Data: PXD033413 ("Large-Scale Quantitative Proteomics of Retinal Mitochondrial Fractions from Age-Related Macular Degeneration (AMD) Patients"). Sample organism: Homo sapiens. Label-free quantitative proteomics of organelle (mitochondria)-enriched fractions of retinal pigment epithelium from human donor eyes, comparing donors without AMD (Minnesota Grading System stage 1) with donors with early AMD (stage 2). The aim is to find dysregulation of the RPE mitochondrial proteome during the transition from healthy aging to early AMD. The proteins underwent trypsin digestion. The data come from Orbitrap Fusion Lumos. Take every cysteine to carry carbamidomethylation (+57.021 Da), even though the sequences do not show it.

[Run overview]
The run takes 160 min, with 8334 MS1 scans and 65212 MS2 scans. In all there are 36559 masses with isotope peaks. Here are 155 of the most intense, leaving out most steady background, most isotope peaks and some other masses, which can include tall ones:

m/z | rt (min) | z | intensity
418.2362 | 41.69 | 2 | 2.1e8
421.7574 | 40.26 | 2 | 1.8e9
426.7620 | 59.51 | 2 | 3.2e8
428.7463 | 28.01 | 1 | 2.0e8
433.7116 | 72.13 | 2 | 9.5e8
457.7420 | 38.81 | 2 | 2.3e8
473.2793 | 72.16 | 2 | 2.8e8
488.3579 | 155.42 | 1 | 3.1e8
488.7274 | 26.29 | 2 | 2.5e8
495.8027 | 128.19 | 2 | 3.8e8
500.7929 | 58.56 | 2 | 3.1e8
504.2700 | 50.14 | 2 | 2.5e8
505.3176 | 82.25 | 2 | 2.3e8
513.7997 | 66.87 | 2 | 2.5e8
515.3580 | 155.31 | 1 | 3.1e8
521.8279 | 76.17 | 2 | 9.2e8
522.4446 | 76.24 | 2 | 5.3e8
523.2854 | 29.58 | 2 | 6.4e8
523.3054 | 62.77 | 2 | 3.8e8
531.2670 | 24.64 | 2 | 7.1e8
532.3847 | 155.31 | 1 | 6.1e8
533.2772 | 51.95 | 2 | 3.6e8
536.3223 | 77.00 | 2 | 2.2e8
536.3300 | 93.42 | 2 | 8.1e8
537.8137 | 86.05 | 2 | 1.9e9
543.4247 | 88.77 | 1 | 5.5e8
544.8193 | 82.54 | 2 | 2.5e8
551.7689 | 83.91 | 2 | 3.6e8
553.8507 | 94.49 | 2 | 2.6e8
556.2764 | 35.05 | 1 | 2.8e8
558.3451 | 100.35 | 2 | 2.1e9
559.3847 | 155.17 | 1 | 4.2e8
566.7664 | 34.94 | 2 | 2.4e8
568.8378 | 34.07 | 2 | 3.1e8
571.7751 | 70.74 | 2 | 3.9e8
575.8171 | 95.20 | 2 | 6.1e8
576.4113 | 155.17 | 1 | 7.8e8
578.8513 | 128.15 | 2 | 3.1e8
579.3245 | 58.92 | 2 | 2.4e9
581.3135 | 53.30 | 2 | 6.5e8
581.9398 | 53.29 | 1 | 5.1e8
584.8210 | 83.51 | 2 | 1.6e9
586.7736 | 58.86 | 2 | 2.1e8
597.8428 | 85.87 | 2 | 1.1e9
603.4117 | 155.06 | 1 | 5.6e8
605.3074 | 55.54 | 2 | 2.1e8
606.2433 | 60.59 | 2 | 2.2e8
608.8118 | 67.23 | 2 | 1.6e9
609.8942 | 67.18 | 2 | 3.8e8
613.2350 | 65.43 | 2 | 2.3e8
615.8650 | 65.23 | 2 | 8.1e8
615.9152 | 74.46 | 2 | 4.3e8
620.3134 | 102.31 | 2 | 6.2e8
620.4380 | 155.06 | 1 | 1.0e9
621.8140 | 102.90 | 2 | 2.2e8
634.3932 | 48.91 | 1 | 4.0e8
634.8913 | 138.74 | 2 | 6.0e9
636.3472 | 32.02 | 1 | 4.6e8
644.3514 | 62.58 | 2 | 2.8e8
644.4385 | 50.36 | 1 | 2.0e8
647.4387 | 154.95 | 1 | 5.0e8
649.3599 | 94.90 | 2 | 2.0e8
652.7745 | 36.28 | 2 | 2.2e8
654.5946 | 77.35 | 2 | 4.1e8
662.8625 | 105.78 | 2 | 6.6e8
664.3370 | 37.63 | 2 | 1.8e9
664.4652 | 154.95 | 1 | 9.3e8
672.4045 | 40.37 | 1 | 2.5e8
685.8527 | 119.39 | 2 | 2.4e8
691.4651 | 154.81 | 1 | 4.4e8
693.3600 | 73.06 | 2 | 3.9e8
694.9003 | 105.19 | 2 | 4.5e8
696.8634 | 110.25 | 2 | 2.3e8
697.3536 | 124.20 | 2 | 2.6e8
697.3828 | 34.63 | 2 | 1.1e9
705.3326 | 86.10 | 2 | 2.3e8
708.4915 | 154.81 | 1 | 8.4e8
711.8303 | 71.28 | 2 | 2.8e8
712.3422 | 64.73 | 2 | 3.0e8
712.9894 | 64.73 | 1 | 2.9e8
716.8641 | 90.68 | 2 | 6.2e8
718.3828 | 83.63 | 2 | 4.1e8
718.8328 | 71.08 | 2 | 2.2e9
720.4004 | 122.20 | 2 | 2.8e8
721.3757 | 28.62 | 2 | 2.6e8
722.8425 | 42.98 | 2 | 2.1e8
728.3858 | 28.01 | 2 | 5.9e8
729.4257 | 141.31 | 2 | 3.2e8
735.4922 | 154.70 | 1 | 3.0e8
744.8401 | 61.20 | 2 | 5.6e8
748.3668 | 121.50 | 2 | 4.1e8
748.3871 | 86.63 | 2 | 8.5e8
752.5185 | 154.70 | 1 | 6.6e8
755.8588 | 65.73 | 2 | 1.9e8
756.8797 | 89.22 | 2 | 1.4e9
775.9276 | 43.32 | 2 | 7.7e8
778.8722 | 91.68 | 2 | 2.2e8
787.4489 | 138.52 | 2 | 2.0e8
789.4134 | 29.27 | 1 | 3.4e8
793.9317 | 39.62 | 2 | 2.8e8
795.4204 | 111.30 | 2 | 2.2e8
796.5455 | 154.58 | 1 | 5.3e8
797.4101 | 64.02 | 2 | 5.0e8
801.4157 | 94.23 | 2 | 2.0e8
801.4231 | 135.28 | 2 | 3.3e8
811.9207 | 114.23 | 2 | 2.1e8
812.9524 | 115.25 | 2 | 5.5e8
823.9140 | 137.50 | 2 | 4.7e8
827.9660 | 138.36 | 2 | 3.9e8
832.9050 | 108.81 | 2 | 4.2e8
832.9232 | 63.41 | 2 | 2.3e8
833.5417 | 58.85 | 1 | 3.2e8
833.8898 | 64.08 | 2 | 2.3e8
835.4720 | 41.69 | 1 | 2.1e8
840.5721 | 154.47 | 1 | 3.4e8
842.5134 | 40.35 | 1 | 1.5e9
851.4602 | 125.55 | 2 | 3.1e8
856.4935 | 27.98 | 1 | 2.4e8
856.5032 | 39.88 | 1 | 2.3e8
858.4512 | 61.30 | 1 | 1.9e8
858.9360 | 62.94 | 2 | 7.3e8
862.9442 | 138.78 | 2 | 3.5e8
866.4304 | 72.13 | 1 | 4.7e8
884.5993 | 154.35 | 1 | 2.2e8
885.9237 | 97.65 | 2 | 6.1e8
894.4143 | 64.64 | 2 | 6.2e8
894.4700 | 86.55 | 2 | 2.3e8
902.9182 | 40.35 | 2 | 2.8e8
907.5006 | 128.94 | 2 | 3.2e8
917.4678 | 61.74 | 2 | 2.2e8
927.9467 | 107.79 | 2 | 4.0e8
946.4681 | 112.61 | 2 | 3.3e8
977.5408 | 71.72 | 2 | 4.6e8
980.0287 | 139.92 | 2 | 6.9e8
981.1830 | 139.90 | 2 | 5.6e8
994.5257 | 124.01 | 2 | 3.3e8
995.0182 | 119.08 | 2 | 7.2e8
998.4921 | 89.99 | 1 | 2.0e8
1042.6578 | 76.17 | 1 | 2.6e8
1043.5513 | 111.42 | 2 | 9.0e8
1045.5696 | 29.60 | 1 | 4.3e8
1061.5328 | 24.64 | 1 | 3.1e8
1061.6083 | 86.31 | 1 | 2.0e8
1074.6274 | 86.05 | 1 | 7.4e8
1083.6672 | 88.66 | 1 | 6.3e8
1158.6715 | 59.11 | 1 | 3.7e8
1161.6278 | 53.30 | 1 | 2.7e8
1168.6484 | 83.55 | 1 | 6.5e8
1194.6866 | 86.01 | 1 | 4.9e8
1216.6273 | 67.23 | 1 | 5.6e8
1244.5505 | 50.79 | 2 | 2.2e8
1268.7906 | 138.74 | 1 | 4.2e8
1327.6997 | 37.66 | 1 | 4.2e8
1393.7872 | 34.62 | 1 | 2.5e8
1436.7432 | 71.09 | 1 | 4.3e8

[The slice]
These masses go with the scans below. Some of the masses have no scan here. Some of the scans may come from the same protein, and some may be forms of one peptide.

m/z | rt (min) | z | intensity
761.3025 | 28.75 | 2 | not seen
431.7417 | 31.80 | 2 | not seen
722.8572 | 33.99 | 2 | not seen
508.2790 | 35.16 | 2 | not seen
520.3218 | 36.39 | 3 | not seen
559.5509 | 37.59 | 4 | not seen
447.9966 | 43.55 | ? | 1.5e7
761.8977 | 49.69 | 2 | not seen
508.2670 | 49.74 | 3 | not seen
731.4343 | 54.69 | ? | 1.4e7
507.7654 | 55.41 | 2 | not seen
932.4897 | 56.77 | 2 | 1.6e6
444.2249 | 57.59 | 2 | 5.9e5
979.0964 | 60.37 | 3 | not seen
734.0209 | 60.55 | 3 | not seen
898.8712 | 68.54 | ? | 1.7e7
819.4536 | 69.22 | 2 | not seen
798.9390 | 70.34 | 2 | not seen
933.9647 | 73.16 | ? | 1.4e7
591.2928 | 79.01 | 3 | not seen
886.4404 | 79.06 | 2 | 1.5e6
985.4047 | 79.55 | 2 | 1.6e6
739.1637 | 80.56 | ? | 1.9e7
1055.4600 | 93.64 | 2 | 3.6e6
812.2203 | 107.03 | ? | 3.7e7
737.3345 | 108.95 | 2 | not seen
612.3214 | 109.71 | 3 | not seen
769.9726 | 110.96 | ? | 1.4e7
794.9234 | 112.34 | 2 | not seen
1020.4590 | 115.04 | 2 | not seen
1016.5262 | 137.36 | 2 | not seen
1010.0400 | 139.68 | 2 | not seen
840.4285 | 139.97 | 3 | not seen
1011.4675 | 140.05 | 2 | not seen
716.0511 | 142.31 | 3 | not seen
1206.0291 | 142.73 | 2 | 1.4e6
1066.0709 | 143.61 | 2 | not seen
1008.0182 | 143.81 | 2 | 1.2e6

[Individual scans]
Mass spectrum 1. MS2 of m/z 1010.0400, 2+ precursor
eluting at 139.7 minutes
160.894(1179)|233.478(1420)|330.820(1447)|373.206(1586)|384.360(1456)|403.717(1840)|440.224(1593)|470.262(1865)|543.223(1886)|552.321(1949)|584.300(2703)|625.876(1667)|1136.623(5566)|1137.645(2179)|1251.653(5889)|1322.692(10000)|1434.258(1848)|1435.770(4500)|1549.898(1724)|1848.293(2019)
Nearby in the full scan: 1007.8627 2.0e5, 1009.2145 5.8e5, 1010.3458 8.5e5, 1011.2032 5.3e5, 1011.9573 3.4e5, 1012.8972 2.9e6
Ranking:
* VQENLLAN(deam)GVDLVTYITR, fairly high
Ion assignments:
| m/z | ion |
|---|---|
| 1322.69 | y_12 |
| 1251.65 | y_11 |
| 1136.62 | y_10 |
| 1435.77 | y_13 |
| 584.30 | b_5 |

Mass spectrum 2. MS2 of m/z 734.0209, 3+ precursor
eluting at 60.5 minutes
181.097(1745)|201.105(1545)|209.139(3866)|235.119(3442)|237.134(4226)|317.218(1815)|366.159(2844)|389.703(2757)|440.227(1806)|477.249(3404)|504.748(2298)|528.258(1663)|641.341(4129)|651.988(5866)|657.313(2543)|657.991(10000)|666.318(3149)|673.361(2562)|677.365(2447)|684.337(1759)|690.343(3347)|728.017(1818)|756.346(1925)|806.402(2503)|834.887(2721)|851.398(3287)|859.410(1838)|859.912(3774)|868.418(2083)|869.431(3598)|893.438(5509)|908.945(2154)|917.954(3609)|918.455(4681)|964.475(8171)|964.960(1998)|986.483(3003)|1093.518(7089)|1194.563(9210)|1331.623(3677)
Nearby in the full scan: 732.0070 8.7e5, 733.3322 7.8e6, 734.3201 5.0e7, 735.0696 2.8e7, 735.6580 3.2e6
Ranking:
* MPHVQYIHTEASESLCGLK, high
Ion assignments:
| m/z | ion |
|---|---|
| 657.99 | y_17³⁺ |
| 1194.56 | y_11 |
| 964.48 | y_9 |
| 1093.52 | y_10 |
| 893.44 | y_8 |
| 918.46 | y_16²⁺ 13C |
| 237.13 | int HV |
| 209.14 | int HV-CO |
| 859.91 | y_15-NH3²⁺ |
| 1331.62 | y_12 |
| 917.95 | y_16²⁺ |
| 869.43 | b_7 |
| 235.12 | int PH |
| 477.25 | y_4 |
| 690.34 | y_18³⁺ |
| 666.32 | y_12²⁺ |
| 986.48 | y_17²⁺ |
| 366.16 | b_3 |
| 657.31 | y_12-H2O²⁺ |
| 806.40 | y_7 |
| 677.37 | y_6 |
| 908.95 | y_16-H2O²⁺ |
| 868.42 | y_15²⁺ |
| 756.35 | b_6 |
| 859.41 | y_15-H2O²⁺ |
| 728.02 | precursor-H2O³⁺ |
| 317.22 | y_3 |
| 528.26 | int HVQY |
| 201.11 | a_2 |

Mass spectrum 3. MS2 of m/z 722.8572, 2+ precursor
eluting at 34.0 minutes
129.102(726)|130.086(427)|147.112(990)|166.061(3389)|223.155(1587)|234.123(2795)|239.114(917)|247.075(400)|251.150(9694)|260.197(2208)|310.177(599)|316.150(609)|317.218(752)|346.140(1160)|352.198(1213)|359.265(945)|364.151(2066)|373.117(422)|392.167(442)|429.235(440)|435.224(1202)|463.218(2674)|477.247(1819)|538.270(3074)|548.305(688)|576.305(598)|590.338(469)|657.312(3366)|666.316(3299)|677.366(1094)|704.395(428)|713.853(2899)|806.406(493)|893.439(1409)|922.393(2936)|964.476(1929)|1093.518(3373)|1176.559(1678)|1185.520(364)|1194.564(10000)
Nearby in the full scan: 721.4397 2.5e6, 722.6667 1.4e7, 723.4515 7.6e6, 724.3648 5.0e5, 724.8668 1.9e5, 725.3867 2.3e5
Against scan 2, the neutral mass is about 755.34 Da lighter. The peaks in common include scan 2's y_4, y_6, y_7, y_8, y_9, y_10, y_11 and y_12²⁺.
Ranking:
* IHTEASESLCGLK, high
Ion assignments:
| m/z | ion |
|---|---|
| 1194.56 | y_11 |
| 251.15 | b_2 |
| 1093.52 | y_10 |
| 657.31 | y_12-H2O²⁺ |
| 666.32 | y_12²⁺ |
| 713.85 | precursor-H2O²⁺ |
| 260.20 | y_2 |
| 964.48 | y_9 |
| 477.25 | y_4 |
| 1176.56 | y_11-H2O |
| 223.16 | a_2 |
| 893.44 | y_8 |
| 352.20 | b_3 |
| 677.37 | y_6 |
| 147.11 | y_1 |
| 239.11 | int HT |
| 317.22 | y_3 |
| 129.10 | y_1-H2O |
| 806.41 | y_7 |
| 590.34 | y_5 |
| 130.09 | y_1-NH3 |
| 1185.52 | b_11 |

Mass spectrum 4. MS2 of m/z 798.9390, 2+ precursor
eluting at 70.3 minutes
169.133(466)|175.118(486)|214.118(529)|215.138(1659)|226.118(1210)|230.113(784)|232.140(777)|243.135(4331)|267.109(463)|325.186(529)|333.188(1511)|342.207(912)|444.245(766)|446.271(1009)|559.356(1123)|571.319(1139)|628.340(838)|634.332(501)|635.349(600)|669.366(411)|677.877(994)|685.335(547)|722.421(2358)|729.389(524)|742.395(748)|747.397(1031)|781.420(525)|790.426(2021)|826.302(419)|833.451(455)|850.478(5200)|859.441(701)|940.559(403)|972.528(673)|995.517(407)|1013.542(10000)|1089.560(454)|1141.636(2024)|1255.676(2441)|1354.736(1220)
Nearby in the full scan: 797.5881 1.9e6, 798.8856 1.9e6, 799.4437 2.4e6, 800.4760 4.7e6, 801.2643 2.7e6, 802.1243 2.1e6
Ranking:
* LEVNKYQYLLTGR, high
Ion assignments:
| m/z | ion |
|---|---|
| 1013.54 | y_8 |
| 850.48 | y_7 |
| 243.14 | b_2 |
| 1255.68 | y_10 |
| 722.42 | y_6 |
| 1141.64 | y_9 |
| 790.43 | precursor-NH3²⁺ |
| 215.14 | a_2 |
| 333.19 | y_3 |
| 1354.74 | y_11 |
| 571.32 | y_9²⁺ |
| 559.36 | y_5 |
| 747.40 | b_6 |
| 446.27 | y_4 |
| 677.88 | y_11²⁺ |
| 342.21 | b_3 |
| 628.34 | y_10²⁺ |
| 232.14 | y_2 |
| 742.40 | y_12²⁺ |
| 214.12 | int VN |
| 729.39 | b_6-H2O |
| 175.12 | y_1 |
| 833.45 | y_7-NH3 |
| 669.37 | y_11-NH3²⁺ |
| 995.52 | y_8-H2O |

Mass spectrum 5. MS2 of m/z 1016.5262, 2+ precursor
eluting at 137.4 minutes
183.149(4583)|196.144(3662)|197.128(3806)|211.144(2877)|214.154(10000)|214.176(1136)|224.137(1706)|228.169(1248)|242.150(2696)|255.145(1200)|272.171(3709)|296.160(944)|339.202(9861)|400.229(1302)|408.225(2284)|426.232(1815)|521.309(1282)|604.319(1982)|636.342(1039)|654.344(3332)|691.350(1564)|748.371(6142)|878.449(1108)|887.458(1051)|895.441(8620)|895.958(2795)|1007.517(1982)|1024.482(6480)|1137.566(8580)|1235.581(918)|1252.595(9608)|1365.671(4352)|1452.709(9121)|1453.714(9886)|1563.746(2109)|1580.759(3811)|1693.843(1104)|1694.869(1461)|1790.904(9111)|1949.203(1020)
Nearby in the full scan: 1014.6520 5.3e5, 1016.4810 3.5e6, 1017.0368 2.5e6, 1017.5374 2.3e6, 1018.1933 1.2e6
Ranking:
* QIPLQSLDLEFGSGFQPR, high
Ion assignments:
| m/z | ion |
|---|---|
| 214.15 | a_2 |
| 1453.71 | y_13 13C |
| 339.20 | b_3 |
| 1252.60 | y_11 |
| 1452.71 | y_13 |
| 1790.90 | y_16 |
| 895.44 | y_8 |
| 1137.57 | y_10 |
| 1024.48 | y_9 |
| 748.37 | y_7 |
| 183.15 | int IP-CO |
| 1365.67 | y_12 |
| 1580.76 | y_14 |
| 272.17 | y_2 |
| 654.34 | int PLQSLD |
| 211.14 | int IP |
| 895.96 | y_16²⁺ |
| 242.15 | b_2 |
| 1563.75 | y_14-NH3 |
| 604.32 | y_5 |
| 1007.52 | precursor-H2O²⁺ |
| 426.23 | int PLQS |
| 224.14 | b_2-H2O |
| 691.35 | y_6 |
| 400.23 | y_3 |
| 255.15 | y_2-NH3 |
| 1693.84 | y_15 |

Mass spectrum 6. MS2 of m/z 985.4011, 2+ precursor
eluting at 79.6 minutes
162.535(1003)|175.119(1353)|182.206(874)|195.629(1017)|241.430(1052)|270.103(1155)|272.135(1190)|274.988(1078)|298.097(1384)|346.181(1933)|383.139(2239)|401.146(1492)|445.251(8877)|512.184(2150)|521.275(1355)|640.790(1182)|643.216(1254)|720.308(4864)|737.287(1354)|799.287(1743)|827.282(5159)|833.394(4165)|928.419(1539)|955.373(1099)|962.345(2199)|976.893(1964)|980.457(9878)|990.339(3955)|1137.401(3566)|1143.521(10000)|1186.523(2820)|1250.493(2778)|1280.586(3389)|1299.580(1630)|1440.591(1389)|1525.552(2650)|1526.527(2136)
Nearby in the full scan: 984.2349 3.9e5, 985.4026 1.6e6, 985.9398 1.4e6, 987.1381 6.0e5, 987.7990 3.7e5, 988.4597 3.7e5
Ranking:
* (pyro)-QMGTECHYFICDVGNR, high
Ion assignments:
| m/z | ion |
|---|---|
| 1143.52 | y_9 |
| 980.46 | y_8 |
| 445.25 | y_4 |
| 827.28 | b_7 |
| 720.31 | y_6 |
| 833.39 | y_7 |
| 990.34 | b_8 |
| 1137.40 | b_9 |
| 1280.59 | y_10 |
| 1250.49 | b_10 |
| 1525.55 | b_12 |
| 383.14 | b_4-H2O |
| 962.35 | a_8 |
| 512.18 | b_5-H2O |
| 976.89 | precursor-NH3²⁺ |
| 346.18 | y_3 |
| 799.29 | a_7 |
| 401.15 | b_4 |
| 1440.59 | y_11 |
| 298.10 | int CH |
| 175.12 | y_1 |
| 272.14 | y_2-NH3 |
| 640.79 | y_10²⁺ |
| 270.10 | int CH-CO |

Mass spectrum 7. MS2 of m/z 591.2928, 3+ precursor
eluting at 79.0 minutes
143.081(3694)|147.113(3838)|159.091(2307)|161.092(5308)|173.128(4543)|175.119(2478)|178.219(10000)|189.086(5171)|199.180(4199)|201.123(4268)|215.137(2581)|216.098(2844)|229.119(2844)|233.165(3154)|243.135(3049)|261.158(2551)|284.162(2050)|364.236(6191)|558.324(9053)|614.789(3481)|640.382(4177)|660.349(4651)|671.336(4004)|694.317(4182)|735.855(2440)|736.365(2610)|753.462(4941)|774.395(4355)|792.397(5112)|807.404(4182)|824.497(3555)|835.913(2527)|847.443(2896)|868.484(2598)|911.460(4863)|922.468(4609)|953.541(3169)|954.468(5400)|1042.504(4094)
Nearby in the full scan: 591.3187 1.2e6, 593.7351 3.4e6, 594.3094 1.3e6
Ranking:
* TSLELWMHTDPVSQK, high
Ion assignments:
| m/z | ion |
|---|---|
| 558.32 | y_5 |
| 161.09 | a_2 |
| 189.09 | b_2 |
| 792.40 | y_13²⁺ |
| 911.46 | y_8 |
| 774.40 | y_7 |
| 1042.50 | y_9 |
| 671.34 | y_11²⁺ |
| 147.11 | y_1 |
| 614.79 | y_10²⁺ |
| 835.91 | y_14²⁺ |
| 735.86 | y_12²⁺ |
| 159.09 | imm W |
| 284.16 | b_3-H2O |

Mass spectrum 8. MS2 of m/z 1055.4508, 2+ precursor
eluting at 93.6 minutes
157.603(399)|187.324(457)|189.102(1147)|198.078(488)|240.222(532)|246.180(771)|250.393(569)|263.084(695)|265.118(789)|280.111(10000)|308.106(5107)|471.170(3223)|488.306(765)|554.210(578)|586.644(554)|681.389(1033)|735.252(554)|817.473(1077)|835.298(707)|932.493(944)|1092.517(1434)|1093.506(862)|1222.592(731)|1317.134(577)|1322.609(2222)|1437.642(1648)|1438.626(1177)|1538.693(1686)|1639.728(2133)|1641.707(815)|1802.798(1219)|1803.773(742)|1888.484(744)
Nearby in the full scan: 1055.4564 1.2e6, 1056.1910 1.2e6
Ranking:
* CFYTTDTECDLTDEIVK, high
Ion assignments:
| m/z | ion |
|---|---|
| 280.11 | a_2 |
| 308.11 | b_2 |
| 471.17 | b_3 |
| 1322.61 | y_11 |
| 1639.73 | y_14 |
| 1538.69 | y_13 |
| 1437.64 | y_12 |
| 1092.52 | y_9 |
| 1802.80 | y_15 |
| 817.47 | y_7 |
| 932.49 | y_8 |
| 265.12 | int YT |
| 246.18 | y_2 |
| 488.31 | y_4 |
| 554.21 | b_4-H2O |

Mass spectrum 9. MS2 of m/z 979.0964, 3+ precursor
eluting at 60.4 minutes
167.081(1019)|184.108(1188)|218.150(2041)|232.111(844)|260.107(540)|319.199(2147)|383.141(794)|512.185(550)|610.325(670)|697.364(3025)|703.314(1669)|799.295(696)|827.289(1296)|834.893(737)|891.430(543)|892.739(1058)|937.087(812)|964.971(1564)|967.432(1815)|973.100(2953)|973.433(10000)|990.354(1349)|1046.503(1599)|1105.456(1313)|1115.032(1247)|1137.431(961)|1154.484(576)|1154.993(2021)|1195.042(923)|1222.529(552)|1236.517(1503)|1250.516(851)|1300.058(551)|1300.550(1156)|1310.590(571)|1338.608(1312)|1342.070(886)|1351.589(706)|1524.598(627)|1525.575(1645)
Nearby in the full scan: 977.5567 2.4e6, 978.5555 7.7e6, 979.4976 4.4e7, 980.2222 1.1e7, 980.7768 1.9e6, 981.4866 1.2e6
Ranking:
* QMGTECHYFICDVGNREEVYQTAK, fairly high
Ion assignments:
| m/z | ion |
|---|---|
| 973.43 | precursor-NH3³⁺ |
| 697.36 | y_12²⁺ |
| 973.10 | precursor-H2O³⁺ |
| 319.20 | y_3 |
| 218.15 | y_2 |
| 1154.99 | b_19-NH3²⁺ |
| 1525.58 | b_12-NH3 |
| 1046.50 | y_17²⁺ |
| 964.97 | y_16²⁺ |
| 1236.52 | b_20-NH3²⁺ |
| 990.35 | b_8-NH3 |
| 1105.46 | b_18-NH3²⁺ |
| 1338.61 | y_22²⁺ |
| 827.29 | b_7-NH3 |
| 1115.03 | y_18²⁺ |
| 1300.55 | b_21-NH3²⁺ |
| 892.74 | y_22³⁺ |
| 1137.43 | b_9-NH3 |
| 1195.04 | y_19²⁺ |
| 1250.52 | b_10-NH3 |
| 232.11 | a_2 |
| 834.89 | y_14²⁺ |
| 610.33 | y_5 |
| 1524.60 | b_12-H2O |
| 1154.48 | b_19-H2O²⁺ |
| 1300.06 | b_21-H2O²⁺ |
| 891.43 | y_15²⁺ |
| 260.11 | b_2 |

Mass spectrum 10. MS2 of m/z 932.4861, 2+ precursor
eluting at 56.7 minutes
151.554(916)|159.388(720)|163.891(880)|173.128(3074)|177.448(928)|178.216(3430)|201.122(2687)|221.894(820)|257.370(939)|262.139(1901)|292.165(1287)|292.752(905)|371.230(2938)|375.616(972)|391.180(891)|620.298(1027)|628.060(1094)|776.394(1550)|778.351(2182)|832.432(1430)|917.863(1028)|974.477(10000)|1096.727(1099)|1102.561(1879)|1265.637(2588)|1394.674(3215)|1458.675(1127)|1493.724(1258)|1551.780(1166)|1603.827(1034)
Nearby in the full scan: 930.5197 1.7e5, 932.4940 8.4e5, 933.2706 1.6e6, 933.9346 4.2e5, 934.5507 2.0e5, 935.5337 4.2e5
Ranking:
* SLIGVEYKPVSATGAEDK, high
Ion assignments:
| m/z | ion |
|---|---|
| 974.48 | y_10 |
| 1394.67 | y_13 |
| 173.13 | a_2 |
| 371.23 | b_4 |
| 201.12 | b_2 |
| 1265.64 | y_12 |
| 778.35 | y_8 |
| 262.14 | y_2 |
| 1102.56 | y_11 |
| 832.43 | y_16²⁺ |
| 292.17 | int YK |
| 1493.72 | y_14 |
| 620.30 | y_6 |
| 391.18 | y_3 |

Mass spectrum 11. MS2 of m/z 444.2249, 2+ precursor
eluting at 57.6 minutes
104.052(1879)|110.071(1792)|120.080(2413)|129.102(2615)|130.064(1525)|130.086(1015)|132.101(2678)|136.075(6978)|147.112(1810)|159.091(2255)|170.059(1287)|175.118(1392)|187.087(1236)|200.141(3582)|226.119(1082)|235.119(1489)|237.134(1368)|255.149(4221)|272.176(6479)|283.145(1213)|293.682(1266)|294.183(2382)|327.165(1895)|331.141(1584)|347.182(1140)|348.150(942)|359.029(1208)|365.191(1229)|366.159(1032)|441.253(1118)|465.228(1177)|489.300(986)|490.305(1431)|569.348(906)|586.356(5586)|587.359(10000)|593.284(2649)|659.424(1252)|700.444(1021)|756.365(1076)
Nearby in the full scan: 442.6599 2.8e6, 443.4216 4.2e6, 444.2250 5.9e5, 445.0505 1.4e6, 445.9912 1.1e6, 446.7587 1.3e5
Ranking:
* MPHVQYI, very low
Ion assignments:
| m/z | ion |
|---|---|
| 136.08 | imm Y |
| 132.10 | y_1 |
| 593.28 | b_5 |
| 104.05 | imm M |
| 110.07 | imm H |
| 365.19 | int HVQ |
| 465.23 | b_4 |
| 756.37 | b_6 |
| 366.16 | b_3 |
| 348.15 | b_3-H2O |

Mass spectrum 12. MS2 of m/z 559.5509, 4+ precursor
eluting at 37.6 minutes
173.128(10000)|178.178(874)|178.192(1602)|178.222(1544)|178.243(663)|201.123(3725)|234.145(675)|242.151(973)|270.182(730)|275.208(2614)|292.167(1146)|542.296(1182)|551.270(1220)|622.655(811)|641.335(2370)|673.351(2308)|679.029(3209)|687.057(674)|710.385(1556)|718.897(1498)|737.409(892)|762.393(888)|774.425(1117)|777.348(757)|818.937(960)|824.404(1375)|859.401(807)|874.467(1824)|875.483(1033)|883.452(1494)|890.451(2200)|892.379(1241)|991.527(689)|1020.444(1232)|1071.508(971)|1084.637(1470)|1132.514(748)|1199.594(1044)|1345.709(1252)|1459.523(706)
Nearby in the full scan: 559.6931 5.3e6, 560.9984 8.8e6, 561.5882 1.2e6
Ranking:
* SLIGVEYKPVSATGAEDKDKK, fairly high
Ion assignments:
| m/z | ion |
|---|---|
| 173.13 | a_2 |
| 201.12 | b_2 |
| 679.03 | y_19³⁺ |
| 275.21 | y_2 |
| 641.34 | y_18³⁺ |
| 673.35 | y_13²⁺ |
| 890.45 | y_8 |
| 883.45 | y_16²⁺ |
| 1345.71 | y_13 |
| 292.17 | int YK |
| 818.94 | y_15²⁺ |
| 737.41 | b_15²⁺ |
| 762.39 | b_7 |
| 270.18 | int IGV |

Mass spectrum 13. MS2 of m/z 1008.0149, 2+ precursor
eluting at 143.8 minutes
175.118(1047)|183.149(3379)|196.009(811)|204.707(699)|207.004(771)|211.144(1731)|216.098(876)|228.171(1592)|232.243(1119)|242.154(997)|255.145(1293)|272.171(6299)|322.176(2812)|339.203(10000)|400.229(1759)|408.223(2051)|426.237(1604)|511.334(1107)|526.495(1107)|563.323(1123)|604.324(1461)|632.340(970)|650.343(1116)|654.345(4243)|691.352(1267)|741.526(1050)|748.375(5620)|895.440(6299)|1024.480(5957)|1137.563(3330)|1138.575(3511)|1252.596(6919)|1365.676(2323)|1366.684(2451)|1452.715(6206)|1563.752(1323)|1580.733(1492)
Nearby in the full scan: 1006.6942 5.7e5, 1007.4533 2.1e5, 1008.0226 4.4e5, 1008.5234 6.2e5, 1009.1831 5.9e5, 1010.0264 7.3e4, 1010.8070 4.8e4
Against scan 5, the neutral mass is about 17.02 Da lighter. Shared peaks include that scan's y_6, y_7, y_8, y_9, y_10, y_11, y_12 and y_13. Shifted by that mass: scan 5's b_3 to 322.18.
Ranking:
* (pyro)-QIPLQSLDLEFGSGFQPR, high
Ion assignments:
| m/z | ion |
|---|---|
| 339.20 | int PLQ |
| 1252.60 | y_11 |
| 272.17 | y_2 |
| 895.44 | y_8 |
| 1452.72 | y_13 |
| 1024.48 | y_9 |
| 748.38 | y_7 |
| 654.35 | int PLQSLD |
| 1138.58 | y_10 13C |
| 183.15 | int IP-CO |
| 1137.56 | y_10 |
| 322.18 | b_3 |
| 1366.68 | y_12 13C |
| 1365.68 | y_12 |
| 400.23 | y_3 |
| 211.14 | int IP |
| 426.24 | int PLQS |
| 604.32 | y_5 |
| 1563.75 | y_14-NH3 |
| 255.15 | y_2-NH3 |
| 691.35 | y_6 |
| 563.32 | b_5 |
| 650.34 | b_6 |
| 175.12 | y_1 |
| 632.34 | b_6-H2O |
| 216.10 | int QS |

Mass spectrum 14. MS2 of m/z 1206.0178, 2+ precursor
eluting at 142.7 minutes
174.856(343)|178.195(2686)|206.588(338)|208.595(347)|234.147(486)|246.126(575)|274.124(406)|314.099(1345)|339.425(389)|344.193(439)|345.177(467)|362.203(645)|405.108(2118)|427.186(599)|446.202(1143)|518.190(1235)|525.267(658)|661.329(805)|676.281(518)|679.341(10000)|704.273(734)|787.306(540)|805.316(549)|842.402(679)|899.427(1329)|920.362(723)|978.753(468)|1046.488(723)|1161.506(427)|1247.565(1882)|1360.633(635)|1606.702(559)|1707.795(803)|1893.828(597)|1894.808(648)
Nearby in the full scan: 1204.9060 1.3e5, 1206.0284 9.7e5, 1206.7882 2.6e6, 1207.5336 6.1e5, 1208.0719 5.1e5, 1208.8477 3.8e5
Ranking:
* N(deam)ECLWTDMLSNFGYPGYQSK, high
Ion assignments:
| m/z | ion |
|---|---|
| 679.34 | y_6 |
| 405.11 | b_3 |
| 1247.57 | y_11 |
| 899.43 | y_8 |
| 518.19 | b_4 |
| 446.20 | int PGYQ |
| 661.33 | y_6-H2O |
| 1707.80 | y_15 |
| 704.27 | b_5 |
| 920.36 | b_7 |
| 1046.49 | y_9 |
| 842.40 | y_7 |
| 525.27 | y_4 |
| 362.20 | y_3 |
| 1360.63 | y_12 |
| 1893.83 | y_16 |
| 246.13 | int CL-CO |
| 1606.70 | y_14 |
| 805.32 | b_6 |
| 787.31 | b_6-H2O |
| 234.15 | y_2 |
| 345.18 | y_3-NH3 |
| 344.19 | y_3-H2O |
| 274.12 | int CL |

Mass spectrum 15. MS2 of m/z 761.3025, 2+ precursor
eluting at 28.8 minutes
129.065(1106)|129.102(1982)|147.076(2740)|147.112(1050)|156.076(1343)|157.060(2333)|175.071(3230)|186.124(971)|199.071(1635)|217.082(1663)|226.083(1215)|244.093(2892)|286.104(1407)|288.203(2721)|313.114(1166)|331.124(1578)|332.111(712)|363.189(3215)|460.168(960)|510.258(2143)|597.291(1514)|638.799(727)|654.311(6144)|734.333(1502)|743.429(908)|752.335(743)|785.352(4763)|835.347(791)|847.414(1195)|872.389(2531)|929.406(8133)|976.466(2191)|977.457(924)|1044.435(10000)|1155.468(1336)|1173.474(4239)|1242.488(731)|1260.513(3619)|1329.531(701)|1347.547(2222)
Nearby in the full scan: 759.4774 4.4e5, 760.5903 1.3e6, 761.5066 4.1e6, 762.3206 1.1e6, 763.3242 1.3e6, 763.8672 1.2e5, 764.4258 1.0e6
Ranking:
* SSSSEDGSMGSFSEK, high
Ion assignments:
| m/z | ion |
|---|---|
| 1044.44 | y_10 |
| 929.41 | y_9 |
| 654.31 | y_6 |
| 785.35 | y_7 |
| 1173.47 | y_11 |
| 1260.51 | y_12 |
| 175.07 | b_2 |
| 363.19 | y_3 |
| 244.09 | b_3-H2O |
| 147.08 | a_2 |
| 872.39 | y_8 |
| 157.06 | b_2-H2O |
| 1347.55 | y_13 |
| 510.26 | y_4 |
| 129.10 | y_1-H2O |
| 217.08 | int SE |
| 199.07 | int SE-H2O |
| 331.12 | b_4-H2O |
| 597.29 | y_5 |
| 1155.47 | y_11-H2O |
| 147.11 | y_1 |
| 460.17 | b_5-H2O |
| 1242.49 | y_12-H2O |
| 332.11 | int SED |
| 1329.53 | y_13-H2O |

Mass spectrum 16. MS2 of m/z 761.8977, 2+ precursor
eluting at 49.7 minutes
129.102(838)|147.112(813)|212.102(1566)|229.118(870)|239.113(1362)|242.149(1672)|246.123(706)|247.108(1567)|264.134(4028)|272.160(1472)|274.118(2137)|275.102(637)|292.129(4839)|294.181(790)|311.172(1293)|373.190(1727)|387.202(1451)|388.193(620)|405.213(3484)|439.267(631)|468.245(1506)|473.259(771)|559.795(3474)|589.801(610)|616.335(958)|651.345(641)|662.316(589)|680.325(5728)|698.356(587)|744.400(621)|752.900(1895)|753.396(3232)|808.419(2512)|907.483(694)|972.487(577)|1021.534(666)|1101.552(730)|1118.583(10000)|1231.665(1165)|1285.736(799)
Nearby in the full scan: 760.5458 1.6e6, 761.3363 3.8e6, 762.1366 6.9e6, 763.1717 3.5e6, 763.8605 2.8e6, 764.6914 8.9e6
Ranking:
* QYLPNVKPDSSFK, high
Ion assignments:
| m/z | ion |
|---|---|
| 1118.58 | y_10 |
| 680.33 | y_6 |
| 292.13 | b_2 |
| 264.13 | a_2 |
| 405.21 | b_3 |
| 559.80 | y_10²⁺ |
| 808.42 | y_7 |
| 274.12 | b_2-H2O |
| 212.10 | int PN |
| 468.25 | y_4 |
| 387.20 | b_3-H2O |
| 311.17 | int PNV |
| 1231.67 | y_11 |
| 616.34 | y_11²⁺ |
| 129.10 | y_1-H2O |
| 147.11 | y_1 |
| 294.18 | y_2 |
| 1101.55 | y_10-NH3 |
| 907.48 | y_8 |
| 1021.53 | y_9 |
| 651.35 | int PNVKPD |
| 275.10 | b_2-NH3 |
| 439.27 | int PNVK |
| 662.32 | y_6-H2O |
| 698.36 | b_6-NH3 |

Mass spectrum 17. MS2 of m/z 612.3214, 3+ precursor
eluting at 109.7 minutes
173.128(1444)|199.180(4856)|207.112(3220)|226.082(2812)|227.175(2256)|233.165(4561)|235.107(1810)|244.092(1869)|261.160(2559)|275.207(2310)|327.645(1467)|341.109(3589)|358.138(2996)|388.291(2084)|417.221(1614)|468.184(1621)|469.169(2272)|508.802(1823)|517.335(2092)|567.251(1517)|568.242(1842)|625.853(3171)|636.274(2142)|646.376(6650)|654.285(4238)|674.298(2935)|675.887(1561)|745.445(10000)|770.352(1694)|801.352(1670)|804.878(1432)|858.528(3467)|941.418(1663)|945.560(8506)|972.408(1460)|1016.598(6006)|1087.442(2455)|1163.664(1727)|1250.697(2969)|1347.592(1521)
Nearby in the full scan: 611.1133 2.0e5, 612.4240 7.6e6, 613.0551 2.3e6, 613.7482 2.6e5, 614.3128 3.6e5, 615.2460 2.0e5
Ranking:
* QNDQVSFASLVEELKK, high
Ion assignments:
| m/z | ion |
|---|---|
| 745.45 | y_6 |
| 945.56 | y_8 |
| 646.38 | y_5 |
| 1016.60 | y_9 |
| 654.29 | b_6-H2O |
| 341.11 | b_3-NH3 |
| 858.53 | y_7 |
| 207.11 | int SF-CO |
| 625.85 | y_11²⁺ |
| 358.14 | b_3 |
| 1250.70 | y_11 |
| 226.08 | b_2-NH3 |
| 275.21 | y_2 |
| 469.17 | b_4-NH3 |
| 517.34 | y_4 |
| 388.29 | y_3 |
| 244.09 | int DQ |
| 508.80 | y_9²⁺ |
| 235.11 | int SF |
| 1163.66 | y_10 |
| 801.35 | b_7-H2O |
| 468.18 | b_4-H2O |
| 567.25 | b_5-H2O |
Another precursor seems to contribute: ILFIFIDSDHTDNQR [z=3] - b_2 227.18, y_3 417.22, y_6 770.35, y_8 972.41, y_9 1087.44, y_11 1347.59

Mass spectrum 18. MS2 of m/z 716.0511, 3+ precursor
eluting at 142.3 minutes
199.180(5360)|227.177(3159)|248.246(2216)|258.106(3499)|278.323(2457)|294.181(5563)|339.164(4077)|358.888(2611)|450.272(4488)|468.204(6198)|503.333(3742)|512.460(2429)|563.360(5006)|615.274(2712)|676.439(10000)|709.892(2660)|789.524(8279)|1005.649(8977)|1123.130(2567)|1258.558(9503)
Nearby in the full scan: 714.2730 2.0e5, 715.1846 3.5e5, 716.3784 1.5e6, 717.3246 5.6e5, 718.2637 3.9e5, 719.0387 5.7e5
Ranking:
* (pyro)-QVQEFLKDGDDVIIIGVFK, high
Ion assignments:
| m/z | ion |
|---|---|
| 676.44 | y_6 |
| 1258.56 | b_11 |
| 789.52 | y_7 |
| 468.20 | b_4 |
| 294.18 | y_2 |
| 199.18 | int II-CO |
| 563.36 | y_5 |
| 450.27 | y_4 |
| 339.16 | b_3 |
| 258.11 | int QE |
| 227.18 | int II |
| 615.27 | b_5 |
| 709.89 | y_13²⁺ |

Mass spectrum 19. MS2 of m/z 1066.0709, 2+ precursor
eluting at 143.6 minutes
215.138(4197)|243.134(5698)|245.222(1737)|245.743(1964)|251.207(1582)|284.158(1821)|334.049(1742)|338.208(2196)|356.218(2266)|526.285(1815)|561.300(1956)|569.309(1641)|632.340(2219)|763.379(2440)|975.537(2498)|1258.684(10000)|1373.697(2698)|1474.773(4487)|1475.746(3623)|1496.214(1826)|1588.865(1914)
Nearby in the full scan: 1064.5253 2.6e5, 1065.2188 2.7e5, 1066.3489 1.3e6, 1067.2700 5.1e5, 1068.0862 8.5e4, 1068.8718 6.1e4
Ranking:
* ELLSTITDPSVIVMADWLK, high
Ion assignments:
| m/z | ion |
|---|---|
| 1258.68 | y_11 |
| 243.13 | b_2 |
| 1474.77 | y_13 |
| 215.14 | a_2 |
| 1373.70 | y_12 |
| 975.54 | y_8 |
| 763.38 | y_6 |
| 356.22 | b_3 |
| 632.34 | y_5 |
| 338.21 | b_3-H2O |
| 561.30 | y_4 |
| 284.16 | int PSV |
| 526.29 | b_5-H2O |

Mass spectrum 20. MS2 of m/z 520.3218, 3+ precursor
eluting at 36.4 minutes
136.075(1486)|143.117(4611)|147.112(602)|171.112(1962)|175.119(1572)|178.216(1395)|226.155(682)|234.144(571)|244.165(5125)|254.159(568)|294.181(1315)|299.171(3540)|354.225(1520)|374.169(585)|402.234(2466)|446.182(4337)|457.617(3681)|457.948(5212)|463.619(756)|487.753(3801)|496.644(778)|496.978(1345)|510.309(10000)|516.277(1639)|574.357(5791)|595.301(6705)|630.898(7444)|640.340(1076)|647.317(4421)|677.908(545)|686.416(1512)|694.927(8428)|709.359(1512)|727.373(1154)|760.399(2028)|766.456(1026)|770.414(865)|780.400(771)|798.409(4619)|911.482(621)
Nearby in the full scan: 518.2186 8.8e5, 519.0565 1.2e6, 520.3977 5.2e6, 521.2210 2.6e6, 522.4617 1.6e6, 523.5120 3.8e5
Ranking:
* AVQLKPRPPQGLVR, fairly high
Ion assignments:
| m/z | ion |
|---|---|
| 510.31 | y_9²⁺ |
| 694.93 | y_12²⁺ |
| 630.90 | y_11²⁺ |
| 574.36 | y_10²⁺ |
| 143.12 | a_2 |
| 299.17 | b_3 |
| 171.11 | b_2 |
| 175.12 | y_1 |
| 686.42 | y_12-NH3²⁺ |
| 496.98 | y_13³⁺ 13C |
| 766.46 | y_7 |
| 496.64 | y_13³⁺ |
| 463.62 | y_12³⁺ |
| 226.16 | int KP |
| 254.16 | int PR |

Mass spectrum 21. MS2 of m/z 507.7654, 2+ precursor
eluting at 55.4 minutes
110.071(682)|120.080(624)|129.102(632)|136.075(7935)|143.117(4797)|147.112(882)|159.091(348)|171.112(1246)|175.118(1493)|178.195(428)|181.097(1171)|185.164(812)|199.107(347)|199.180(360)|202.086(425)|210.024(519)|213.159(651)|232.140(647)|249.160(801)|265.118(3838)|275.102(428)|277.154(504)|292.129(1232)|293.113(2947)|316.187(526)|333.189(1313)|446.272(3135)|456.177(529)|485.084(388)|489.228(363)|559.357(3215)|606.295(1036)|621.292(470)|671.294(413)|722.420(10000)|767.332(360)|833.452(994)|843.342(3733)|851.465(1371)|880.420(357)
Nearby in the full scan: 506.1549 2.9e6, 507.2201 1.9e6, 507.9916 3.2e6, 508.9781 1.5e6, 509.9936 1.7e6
Against scan 4, this peptide measures about 582.35 Da lighter. Shared peaks include that scan's y_1, y_2, y_3, y_4, y_5 and y_6.
Ranking:
* YQ(deam)YLLTGR, high
Ion assignments:
| m/z | ion |
|---|---|
| 722.42 | y_6 |
| 136.08 | imm Y |
| 265.12 | a_2 |
| 559.36 | y_5 |
| 446.27 | y_4 |
| 293.11 | b_2 |
| 175.12 | y_1 |
| 851.47 | y_7 |
| 333.19 | y_3 |
| 833.45 | y_7-H2O |
| 249.16 | int YL-CO |
| 232.14 | y_2 |
| 456.18 | b_3 |
| 277.15 | int YL |
| 275.10 | b_2-H2O |

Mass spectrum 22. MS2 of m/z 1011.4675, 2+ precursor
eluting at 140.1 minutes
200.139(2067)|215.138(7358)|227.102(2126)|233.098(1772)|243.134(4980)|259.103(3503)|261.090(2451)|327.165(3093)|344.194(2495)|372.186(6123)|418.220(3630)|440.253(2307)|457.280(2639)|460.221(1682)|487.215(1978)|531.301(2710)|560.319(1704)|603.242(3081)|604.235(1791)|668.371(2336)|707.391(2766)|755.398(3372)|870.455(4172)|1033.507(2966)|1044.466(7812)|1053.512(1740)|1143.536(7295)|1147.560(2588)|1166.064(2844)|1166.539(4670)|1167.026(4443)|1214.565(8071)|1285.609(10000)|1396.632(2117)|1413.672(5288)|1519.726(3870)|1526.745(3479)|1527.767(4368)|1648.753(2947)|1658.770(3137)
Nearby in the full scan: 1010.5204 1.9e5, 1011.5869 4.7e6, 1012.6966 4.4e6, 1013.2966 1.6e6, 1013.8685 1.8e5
Ranking:
* ELMEGSDLNYYFNWIK, high
Ion assignments:
| m/z | ion |
|---|---|
| 215.14 | a_2 |
| 243.13 | b_2 |
| 870.46 | y_6 |
| 1519.73 | y_12 |
| 1033.51 | y_7 |
| 1648.75 | y_13 |
| 707.39 | y_5 |
| 1147.56 | y_8 |
| 560.32 | y_4 |
Another precursor seems to contribute: ISGNIDTPEGGFDAMLQAAVCESHIGWR [z=3] - b_4 372.19, y_3 418.22, y_4 531.30, y_6 755.40, y_8 1044.47, y_9 1143.54, y_11 1285.61, y_12 1413.67

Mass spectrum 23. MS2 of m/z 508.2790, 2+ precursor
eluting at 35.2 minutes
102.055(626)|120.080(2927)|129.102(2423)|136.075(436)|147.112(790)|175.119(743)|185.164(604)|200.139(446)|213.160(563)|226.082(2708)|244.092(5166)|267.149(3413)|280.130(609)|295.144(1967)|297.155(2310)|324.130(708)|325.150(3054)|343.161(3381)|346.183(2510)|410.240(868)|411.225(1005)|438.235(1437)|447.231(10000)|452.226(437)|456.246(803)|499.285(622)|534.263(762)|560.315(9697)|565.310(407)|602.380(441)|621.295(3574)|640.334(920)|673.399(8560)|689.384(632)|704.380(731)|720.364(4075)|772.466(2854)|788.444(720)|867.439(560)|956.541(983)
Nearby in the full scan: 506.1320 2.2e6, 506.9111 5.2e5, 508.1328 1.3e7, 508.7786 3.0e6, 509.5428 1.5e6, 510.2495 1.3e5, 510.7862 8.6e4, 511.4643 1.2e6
Ranking:
* ENVLITGGGR, high
Ion assignments:
| m/z | ion |
|---|---|
| 447.23 | y_5 |
| 560.32 | y_6 |
| 673.40 | y_7 |
| 244.09 | b_2 |
| 343.16 | b_3 |
| 325.15 | b_3-H2O |
| 772.47 | y_8 |
| 226.08 | b_2-H2O |
| 346.18 | y_4 |
| 438.24 | b_4-H2O |
| 456.25 | b_4 |
| 175.12 | y_1 |
| 102.06 | a_1 |
| 185.16 | int VL-CO |
| 213.16 | int VL |

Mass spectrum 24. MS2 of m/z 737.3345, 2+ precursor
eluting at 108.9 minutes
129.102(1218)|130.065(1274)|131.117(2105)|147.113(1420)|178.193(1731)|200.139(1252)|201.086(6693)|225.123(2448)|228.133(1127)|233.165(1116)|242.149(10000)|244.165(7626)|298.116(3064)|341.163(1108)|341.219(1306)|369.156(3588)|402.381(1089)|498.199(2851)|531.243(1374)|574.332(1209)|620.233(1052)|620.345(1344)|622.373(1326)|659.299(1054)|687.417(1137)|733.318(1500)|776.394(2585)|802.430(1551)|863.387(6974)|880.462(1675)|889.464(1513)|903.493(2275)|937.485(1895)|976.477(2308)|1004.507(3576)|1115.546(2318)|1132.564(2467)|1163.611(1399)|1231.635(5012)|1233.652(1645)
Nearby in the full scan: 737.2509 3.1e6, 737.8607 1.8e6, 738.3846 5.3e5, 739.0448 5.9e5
Ranking:
* (pyro)-QWAEIGFQGDDPK, high
Ion assignments:
| m/z | ion |
|---|---|
| 244.17 | y_2 |
| 863.39 | y_8 |
| 369.16 | b_3 |
| 298.12 | b_2 |
| 498.20 | b_4 |
| 976.48 | y_9 |
| 147.11 | y_1 |
| 531.24 | y_5 |
| 129.10 | y_1-H2O |
| 341.16 | a_3 |
| 659.30 | y_6 |

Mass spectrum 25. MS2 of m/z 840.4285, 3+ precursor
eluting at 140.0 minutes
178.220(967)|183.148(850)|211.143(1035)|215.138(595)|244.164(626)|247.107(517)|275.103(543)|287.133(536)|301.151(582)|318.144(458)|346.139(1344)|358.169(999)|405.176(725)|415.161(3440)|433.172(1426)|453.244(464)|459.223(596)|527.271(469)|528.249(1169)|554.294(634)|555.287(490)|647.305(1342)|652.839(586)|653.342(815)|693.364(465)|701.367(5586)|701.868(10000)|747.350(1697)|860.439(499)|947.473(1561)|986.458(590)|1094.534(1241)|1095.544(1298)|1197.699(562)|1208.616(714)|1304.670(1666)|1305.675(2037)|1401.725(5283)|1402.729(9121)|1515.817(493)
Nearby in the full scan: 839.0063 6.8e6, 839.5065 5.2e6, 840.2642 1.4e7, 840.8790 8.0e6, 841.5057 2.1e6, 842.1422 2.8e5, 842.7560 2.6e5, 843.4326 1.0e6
Ranking:
* GDEKIKGFIWDLITPTEDGQTR, low
Ion assignments:
| m/z | ion |
|---|---|
| 701.87 | b_12²⁺ |
| 1402.73 | b_12 |
| 986.46 | y_9-H2O |
| 287.13 | int GQT |
| 1515.82 | b_13 |
| 693.36 | b_12-NH3²⁺ |

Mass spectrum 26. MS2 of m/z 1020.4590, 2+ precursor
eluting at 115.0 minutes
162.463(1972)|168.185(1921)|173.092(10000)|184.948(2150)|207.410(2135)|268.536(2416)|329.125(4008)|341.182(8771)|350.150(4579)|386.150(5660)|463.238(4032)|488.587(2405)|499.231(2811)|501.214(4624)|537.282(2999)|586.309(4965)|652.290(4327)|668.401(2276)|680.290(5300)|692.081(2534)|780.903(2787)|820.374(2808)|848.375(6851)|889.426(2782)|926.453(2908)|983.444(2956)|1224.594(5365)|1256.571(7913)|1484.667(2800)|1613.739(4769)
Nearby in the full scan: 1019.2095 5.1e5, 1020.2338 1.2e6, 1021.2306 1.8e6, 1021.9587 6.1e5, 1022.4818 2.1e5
Ranking: unassigned

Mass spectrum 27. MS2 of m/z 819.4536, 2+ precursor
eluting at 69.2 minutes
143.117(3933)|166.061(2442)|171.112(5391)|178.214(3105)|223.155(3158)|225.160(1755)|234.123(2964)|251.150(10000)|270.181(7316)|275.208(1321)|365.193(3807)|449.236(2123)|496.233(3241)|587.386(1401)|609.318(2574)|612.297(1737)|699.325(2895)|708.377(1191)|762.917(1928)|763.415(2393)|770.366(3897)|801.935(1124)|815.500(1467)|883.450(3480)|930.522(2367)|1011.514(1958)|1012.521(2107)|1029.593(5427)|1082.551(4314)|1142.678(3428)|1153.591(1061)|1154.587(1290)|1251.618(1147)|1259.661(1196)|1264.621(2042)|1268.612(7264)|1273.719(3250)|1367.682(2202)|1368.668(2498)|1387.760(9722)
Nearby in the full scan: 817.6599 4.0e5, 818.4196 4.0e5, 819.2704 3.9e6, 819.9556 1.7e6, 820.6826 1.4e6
Ranking:
* LHNMIVDLDNVVKK, high
Ion assignments:
| m/z | ion |
|---|---|
| 251.15 | b_2 |
| 1387.76 | y_12 |
| 1029.59 | y_9 |
| 365.19 | b_3 |
| 1142.68 | y_10 |
| 1273.72 | y_11 |
| 496.23 | b_4 |
| 223.16 | a_2 |
| 609.32 | b_5 |
| 763.42 | y_13²⁺ 13C |
| 930.52 | y_8 |
| 762.92 | y_13²⁺ |
| 815.50 | y_7 |
| 587.39 | y_5 |
| 275.21 | y_2 |
Another precursor seems to contribute: AVVVNAAQLASYSQSK [z=2] - b_2 171.11, b_3 270.18, y_4 449.24, y_5 612.30, y_6 699.33, y_7 770.37, y_8 883.45, y_9 1011.51, y_10 1082.55, y_11 1153.59

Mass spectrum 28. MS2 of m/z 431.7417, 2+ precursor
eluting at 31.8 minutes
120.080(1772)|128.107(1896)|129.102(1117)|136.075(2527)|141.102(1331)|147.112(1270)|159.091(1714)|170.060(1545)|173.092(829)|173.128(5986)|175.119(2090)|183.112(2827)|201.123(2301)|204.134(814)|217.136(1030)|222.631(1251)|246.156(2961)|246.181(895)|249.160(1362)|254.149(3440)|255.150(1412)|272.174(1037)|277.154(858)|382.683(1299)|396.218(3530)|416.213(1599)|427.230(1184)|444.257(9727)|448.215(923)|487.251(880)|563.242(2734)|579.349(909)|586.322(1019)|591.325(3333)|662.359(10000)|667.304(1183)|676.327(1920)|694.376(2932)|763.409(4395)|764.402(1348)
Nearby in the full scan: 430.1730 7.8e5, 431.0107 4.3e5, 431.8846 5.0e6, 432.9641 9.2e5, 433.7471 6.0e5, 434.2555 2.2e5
Ranking:
* VTAFPATR, high
Ion assignments:
| m/z | ion |
|---|---|
| 662.36 | y_6 |
| 444.26 | y_4 |
| 173.13 | a_2 |
| 763.41 | y_7 |
| 254.15 | b_3-H2O |
| 591.33 | y_5 |
| 183.11 | b_2-H2O |
| 201.12 | b_2 |
| 175.12 | y_1 |
| 120.08 | imm F |
| 222.63 | y_4²⁺ |
| 427.23 | y_4-NH3 |
| 173.09 | int TA |

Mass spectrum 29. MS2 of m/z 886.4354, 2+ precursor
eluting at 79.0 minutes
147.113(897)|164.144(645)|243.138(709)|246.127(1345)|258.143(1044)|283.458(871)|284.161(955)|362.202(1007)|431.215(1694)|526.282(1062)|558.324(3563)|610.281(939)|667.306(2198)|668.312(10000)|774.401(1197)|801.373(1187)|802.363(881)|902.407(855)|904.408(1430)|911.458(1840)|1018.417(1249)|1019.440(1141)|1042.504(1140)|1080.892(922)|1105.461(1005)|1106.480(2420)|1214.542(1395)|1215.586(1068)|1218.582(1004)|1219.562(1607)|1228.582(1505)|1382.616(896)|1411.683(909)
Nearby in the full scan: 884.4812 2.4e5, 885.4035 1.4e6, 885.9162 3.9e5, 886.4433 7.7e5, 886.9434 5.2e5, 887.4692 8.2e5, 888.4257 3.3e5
The same neutral mass as scan 7, in a different charge state and at about the same time. Recurring here: that scan's y_1, y_5, y_7, y_8 and y_9.
Ranking:
* TSLELWMHTDPVSQK, high
Ion assignments:
| m/z | ion |
|---|---|
| 558.32 | y_5 |
| 911.46 | y_8 |
| 431.22 | b_4 |
| 1228.58 | y_10 |
| 1214.54 | b_10 |
| 774.40 | y_7 |
| 1042.50 | y_9 |
| 526.28 | b_5-H2O |
| 258.14 | y_2-NH3 |
| 362.20 | y_3 |
| 284.16 | b_3-H2O |
| 147.11 | y_1 |

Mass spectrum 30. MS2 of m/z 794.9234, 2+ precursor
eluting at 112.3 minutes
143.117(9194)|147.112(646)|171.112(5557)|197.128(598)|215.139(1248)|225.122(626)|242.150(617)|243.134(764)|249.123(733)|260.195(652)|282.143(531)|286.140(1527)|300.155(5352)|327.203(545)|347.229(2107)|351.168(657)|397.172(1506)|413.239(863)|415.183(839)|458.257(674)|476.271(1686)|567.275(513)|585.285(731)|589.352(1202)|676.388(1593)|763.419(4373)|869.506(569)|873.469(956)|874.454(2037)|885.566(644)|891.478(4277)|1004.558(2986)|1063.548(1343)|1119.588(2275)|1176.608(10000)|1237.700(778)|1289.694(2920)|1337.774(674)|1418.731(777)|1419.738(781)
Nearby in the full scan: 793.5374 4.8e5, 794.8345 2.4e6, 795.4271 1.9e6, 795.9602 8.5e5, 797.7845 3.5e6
Ranking:
* GIELGDIQSSIESIK, high
Ion assignments:
| m/z | ion |
|---|---|
| 1176.61 | y_11 |
| 143.12 | a_2 |
| 171.11 | b_2 |
| 300.16 | b_3 |
| 763.42 | y_7 |
| 891.48 | y_8 |
| 1004.56 | y_9 |
| 1289.69 | y_12 |
| 1119.59 | y_10 |
| 347.23 | y_3 |
| 874.45 | y_8-NH3 |
| 476.27 | y_4 |
| 676.39 | y_6 |
| 286.14 | int LGD |
| 215.14 | int IE-CO |
| 589.35 | y_5 |
| 873.47 | y_8-H2O |
| 413.24 | b_4 |
| 415.18 | int ELGD |
| 1419.74 | y_13 13C |
| 1418.73 | y_13 |
| 243.13 | int IE |
| 585.29 | b_6 |
| 458.26 | y_4-H2O |
| 260.20 | y_2 |
| 147.11 | y_1 |
| 225.12 | int IE-H2O |
| 242.15 | int IQ |
| 282.14 | b_3-H2O |
| 567.28 | b_6-H2O |

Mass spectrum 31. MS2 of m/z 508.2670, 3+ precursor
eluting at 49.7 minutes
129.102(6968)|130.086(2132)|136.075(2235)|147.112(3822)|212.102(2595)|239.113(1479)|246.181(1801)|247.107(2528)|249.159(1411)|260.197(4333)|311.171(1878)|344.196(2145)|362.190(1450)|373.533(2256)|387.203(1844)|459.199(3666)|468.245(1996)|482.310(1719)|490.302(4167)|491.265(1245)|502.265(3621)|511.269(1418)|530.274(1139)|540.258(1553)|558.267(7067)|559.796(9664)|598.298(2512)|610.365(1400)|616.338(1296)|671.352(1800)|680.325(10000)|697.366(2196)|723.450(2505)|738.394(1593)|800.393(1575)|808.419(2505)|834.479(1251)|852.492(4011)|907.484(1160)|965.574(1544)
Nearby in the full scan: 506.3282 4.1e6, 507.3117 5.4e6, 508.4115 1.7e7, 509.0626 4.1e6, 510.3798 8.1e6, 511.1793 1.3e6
Same neutral mass as scan 16, in a different charge state and at about the same time. Recurring here: that scan's y_1, y_4, y_6, y_7, y_8, y_10²⁺ and y_11²⁺.
Ranking:
* QYLPNVKPDSSFK, high
Ion assignments:
| m/z | ion |
|---|---|
| 680.33 | y_6 |
| 559.80 | y_10²⁺ |
| 129.10 | y_1-H2O |
| 147.11 | y_1 |
| 502.27 | b_4 |
| 212.10 | int PN |
| 598.30 | b_5-H2O |
| 808.42 | y_7 |
| 373.53 | y_10³⁺ |
| 136.08 | imm Y |
| 697.37 | b_6-H2O |
| 130.09 | y_1-NH3 |
| 468.25 | y_4 |
| 311.17 | int PNV |
| 387.20 | b_3-H2O |
| 511.27 | y_9²⁺ |
| 616.34 | y_11²⁺ |
| 907.48 | y_8 |

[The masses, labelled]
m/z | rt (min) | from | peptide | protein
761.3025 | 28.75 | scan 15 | SSSSEDGSMGSFSEK | EMC1
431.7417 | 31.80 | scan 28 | VTAFPATR | EMC1
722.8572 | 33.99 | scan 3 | IHTEASESLCGLK | TIMP3
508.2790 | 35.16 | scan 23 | ENVLITGGGR | DHRS3
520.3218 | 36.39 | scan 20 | AVQLKPRPPQGLVR | MOGS
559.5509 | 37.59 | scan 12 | SLIGVEYKPVSATGAEDKDKK | EPRS1
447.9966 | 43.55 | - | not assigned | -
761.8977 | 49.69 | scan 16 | QYLPNVKPDSSFK | EMC1
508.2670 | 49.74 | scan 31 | QYLPNVKPDSSFK | EMC1
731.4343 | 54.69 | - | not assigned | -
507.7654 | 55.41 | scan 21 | YQ(deam)YLLTGR | TIMP3
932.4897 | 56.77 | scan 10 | SLIGVEYKPVSATGAEDK | EPRS1
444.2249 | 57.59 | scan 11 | MPHVQYI (only a guess) | TIMP3, if the peptide is right
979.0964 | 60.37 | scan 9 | QMGTECHYFICDVGNREEVYQTAK | DHRS3
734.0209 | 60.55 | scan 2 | MPHVQYIHTEASESLCGLK | TIMP3
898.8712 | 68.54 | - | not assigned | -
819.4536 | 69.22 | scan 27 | LHNMIVDLDNVVKK | IMMT
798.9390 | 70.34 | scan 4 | LEVNKYQYLLTGR | TIMP3
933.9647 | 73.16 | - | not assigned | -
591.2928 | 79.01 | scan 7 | TSLELWMHTDPVSQK | NCSTN
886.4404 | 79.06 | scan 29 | TSLELWMHTDPVSQK | NCSTN
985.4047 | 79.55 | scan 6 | (pyro)-QMGTECHYFICDVGNR | DHRS3
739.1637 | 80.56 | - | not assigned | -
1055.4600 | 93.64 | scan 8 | CFYTTDTECDLTDEIVK | F3
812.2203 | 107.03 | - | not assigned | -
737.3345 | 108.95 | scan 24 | (pyro)-QWAEIGFQGDDPK | ELMOD2
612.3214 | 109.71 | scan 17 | QNDQVSFASLVEELKK | KTN1
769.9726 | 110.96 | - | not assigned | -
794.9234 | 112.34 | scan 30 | GIELGDIQSSIESIK | OSBPL8
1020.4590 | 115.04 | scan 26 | not assigned | -
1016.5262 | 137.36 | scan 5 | QIPLQSLDLEFGSGFQPR | EMC1
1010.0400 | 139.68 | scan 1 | VQENLLAN(deam)GVDLVTYITR | ATP6V1C1
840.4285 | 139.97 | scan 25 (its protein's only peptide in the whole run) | GDEKIKGFIWDLITPTEDGQTR (only a guess) | CHD9, if the peptide is right (rests on one peptide)
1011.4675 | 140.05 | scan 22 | ELMEGSDLNYYFNWIK | ATP6V1H
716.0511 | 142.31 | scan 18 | (pyro)-QVQEFLKDGDDVIIIGVFK | PDIA4
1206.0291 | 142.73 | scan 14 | N(deam)ECLWTDMLSNFGYPGYQSK | TIMP3
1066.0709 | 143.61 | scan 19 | ELLSTITDPSVIVMADWLK | OSBPL8
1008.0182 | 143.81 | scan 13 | (pyro)-QIPLQSLDLEFGSGFQPR | EMC1

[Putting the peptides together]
- Scans 2, 3, 4, 14 and 21: 5 peptides of Metalloproteinase inhibitor 3 (TIMP3, P35625). These scans cover residues 76-107 and 161-180 of its 211 residues. Scan 11 may belong here too.
- Scans 5, 13, 15, 16, 28 and 31: 4 peptides of ER membrane protein complex subunit 1 (EMC1, Q8N766). These scans cover residues 258-275, 345-359, 559-571 and 649-656 of its 993 residues.
- Scans 6, 9 and 23: 3 peptides of Short-chain dehydrogenase/reductase 3 (DHRS3, O75911). These scans cover residues 39-48 and 85-108 of its 302 residues.
- Scans 10 and 12: 2 peptides of Bifunctional glutamate/proline--tRNA ligase (EPRS1, P07814). These scans cover residues 944-964 of its 1512 residues.
- Scans 19 and 30: 2 peptides of Oxysterol-binding protein-related protein 8 (OSBPL8, Q9BZF1). These scans cover residues 138-156 and 824-838 of its 889 residues.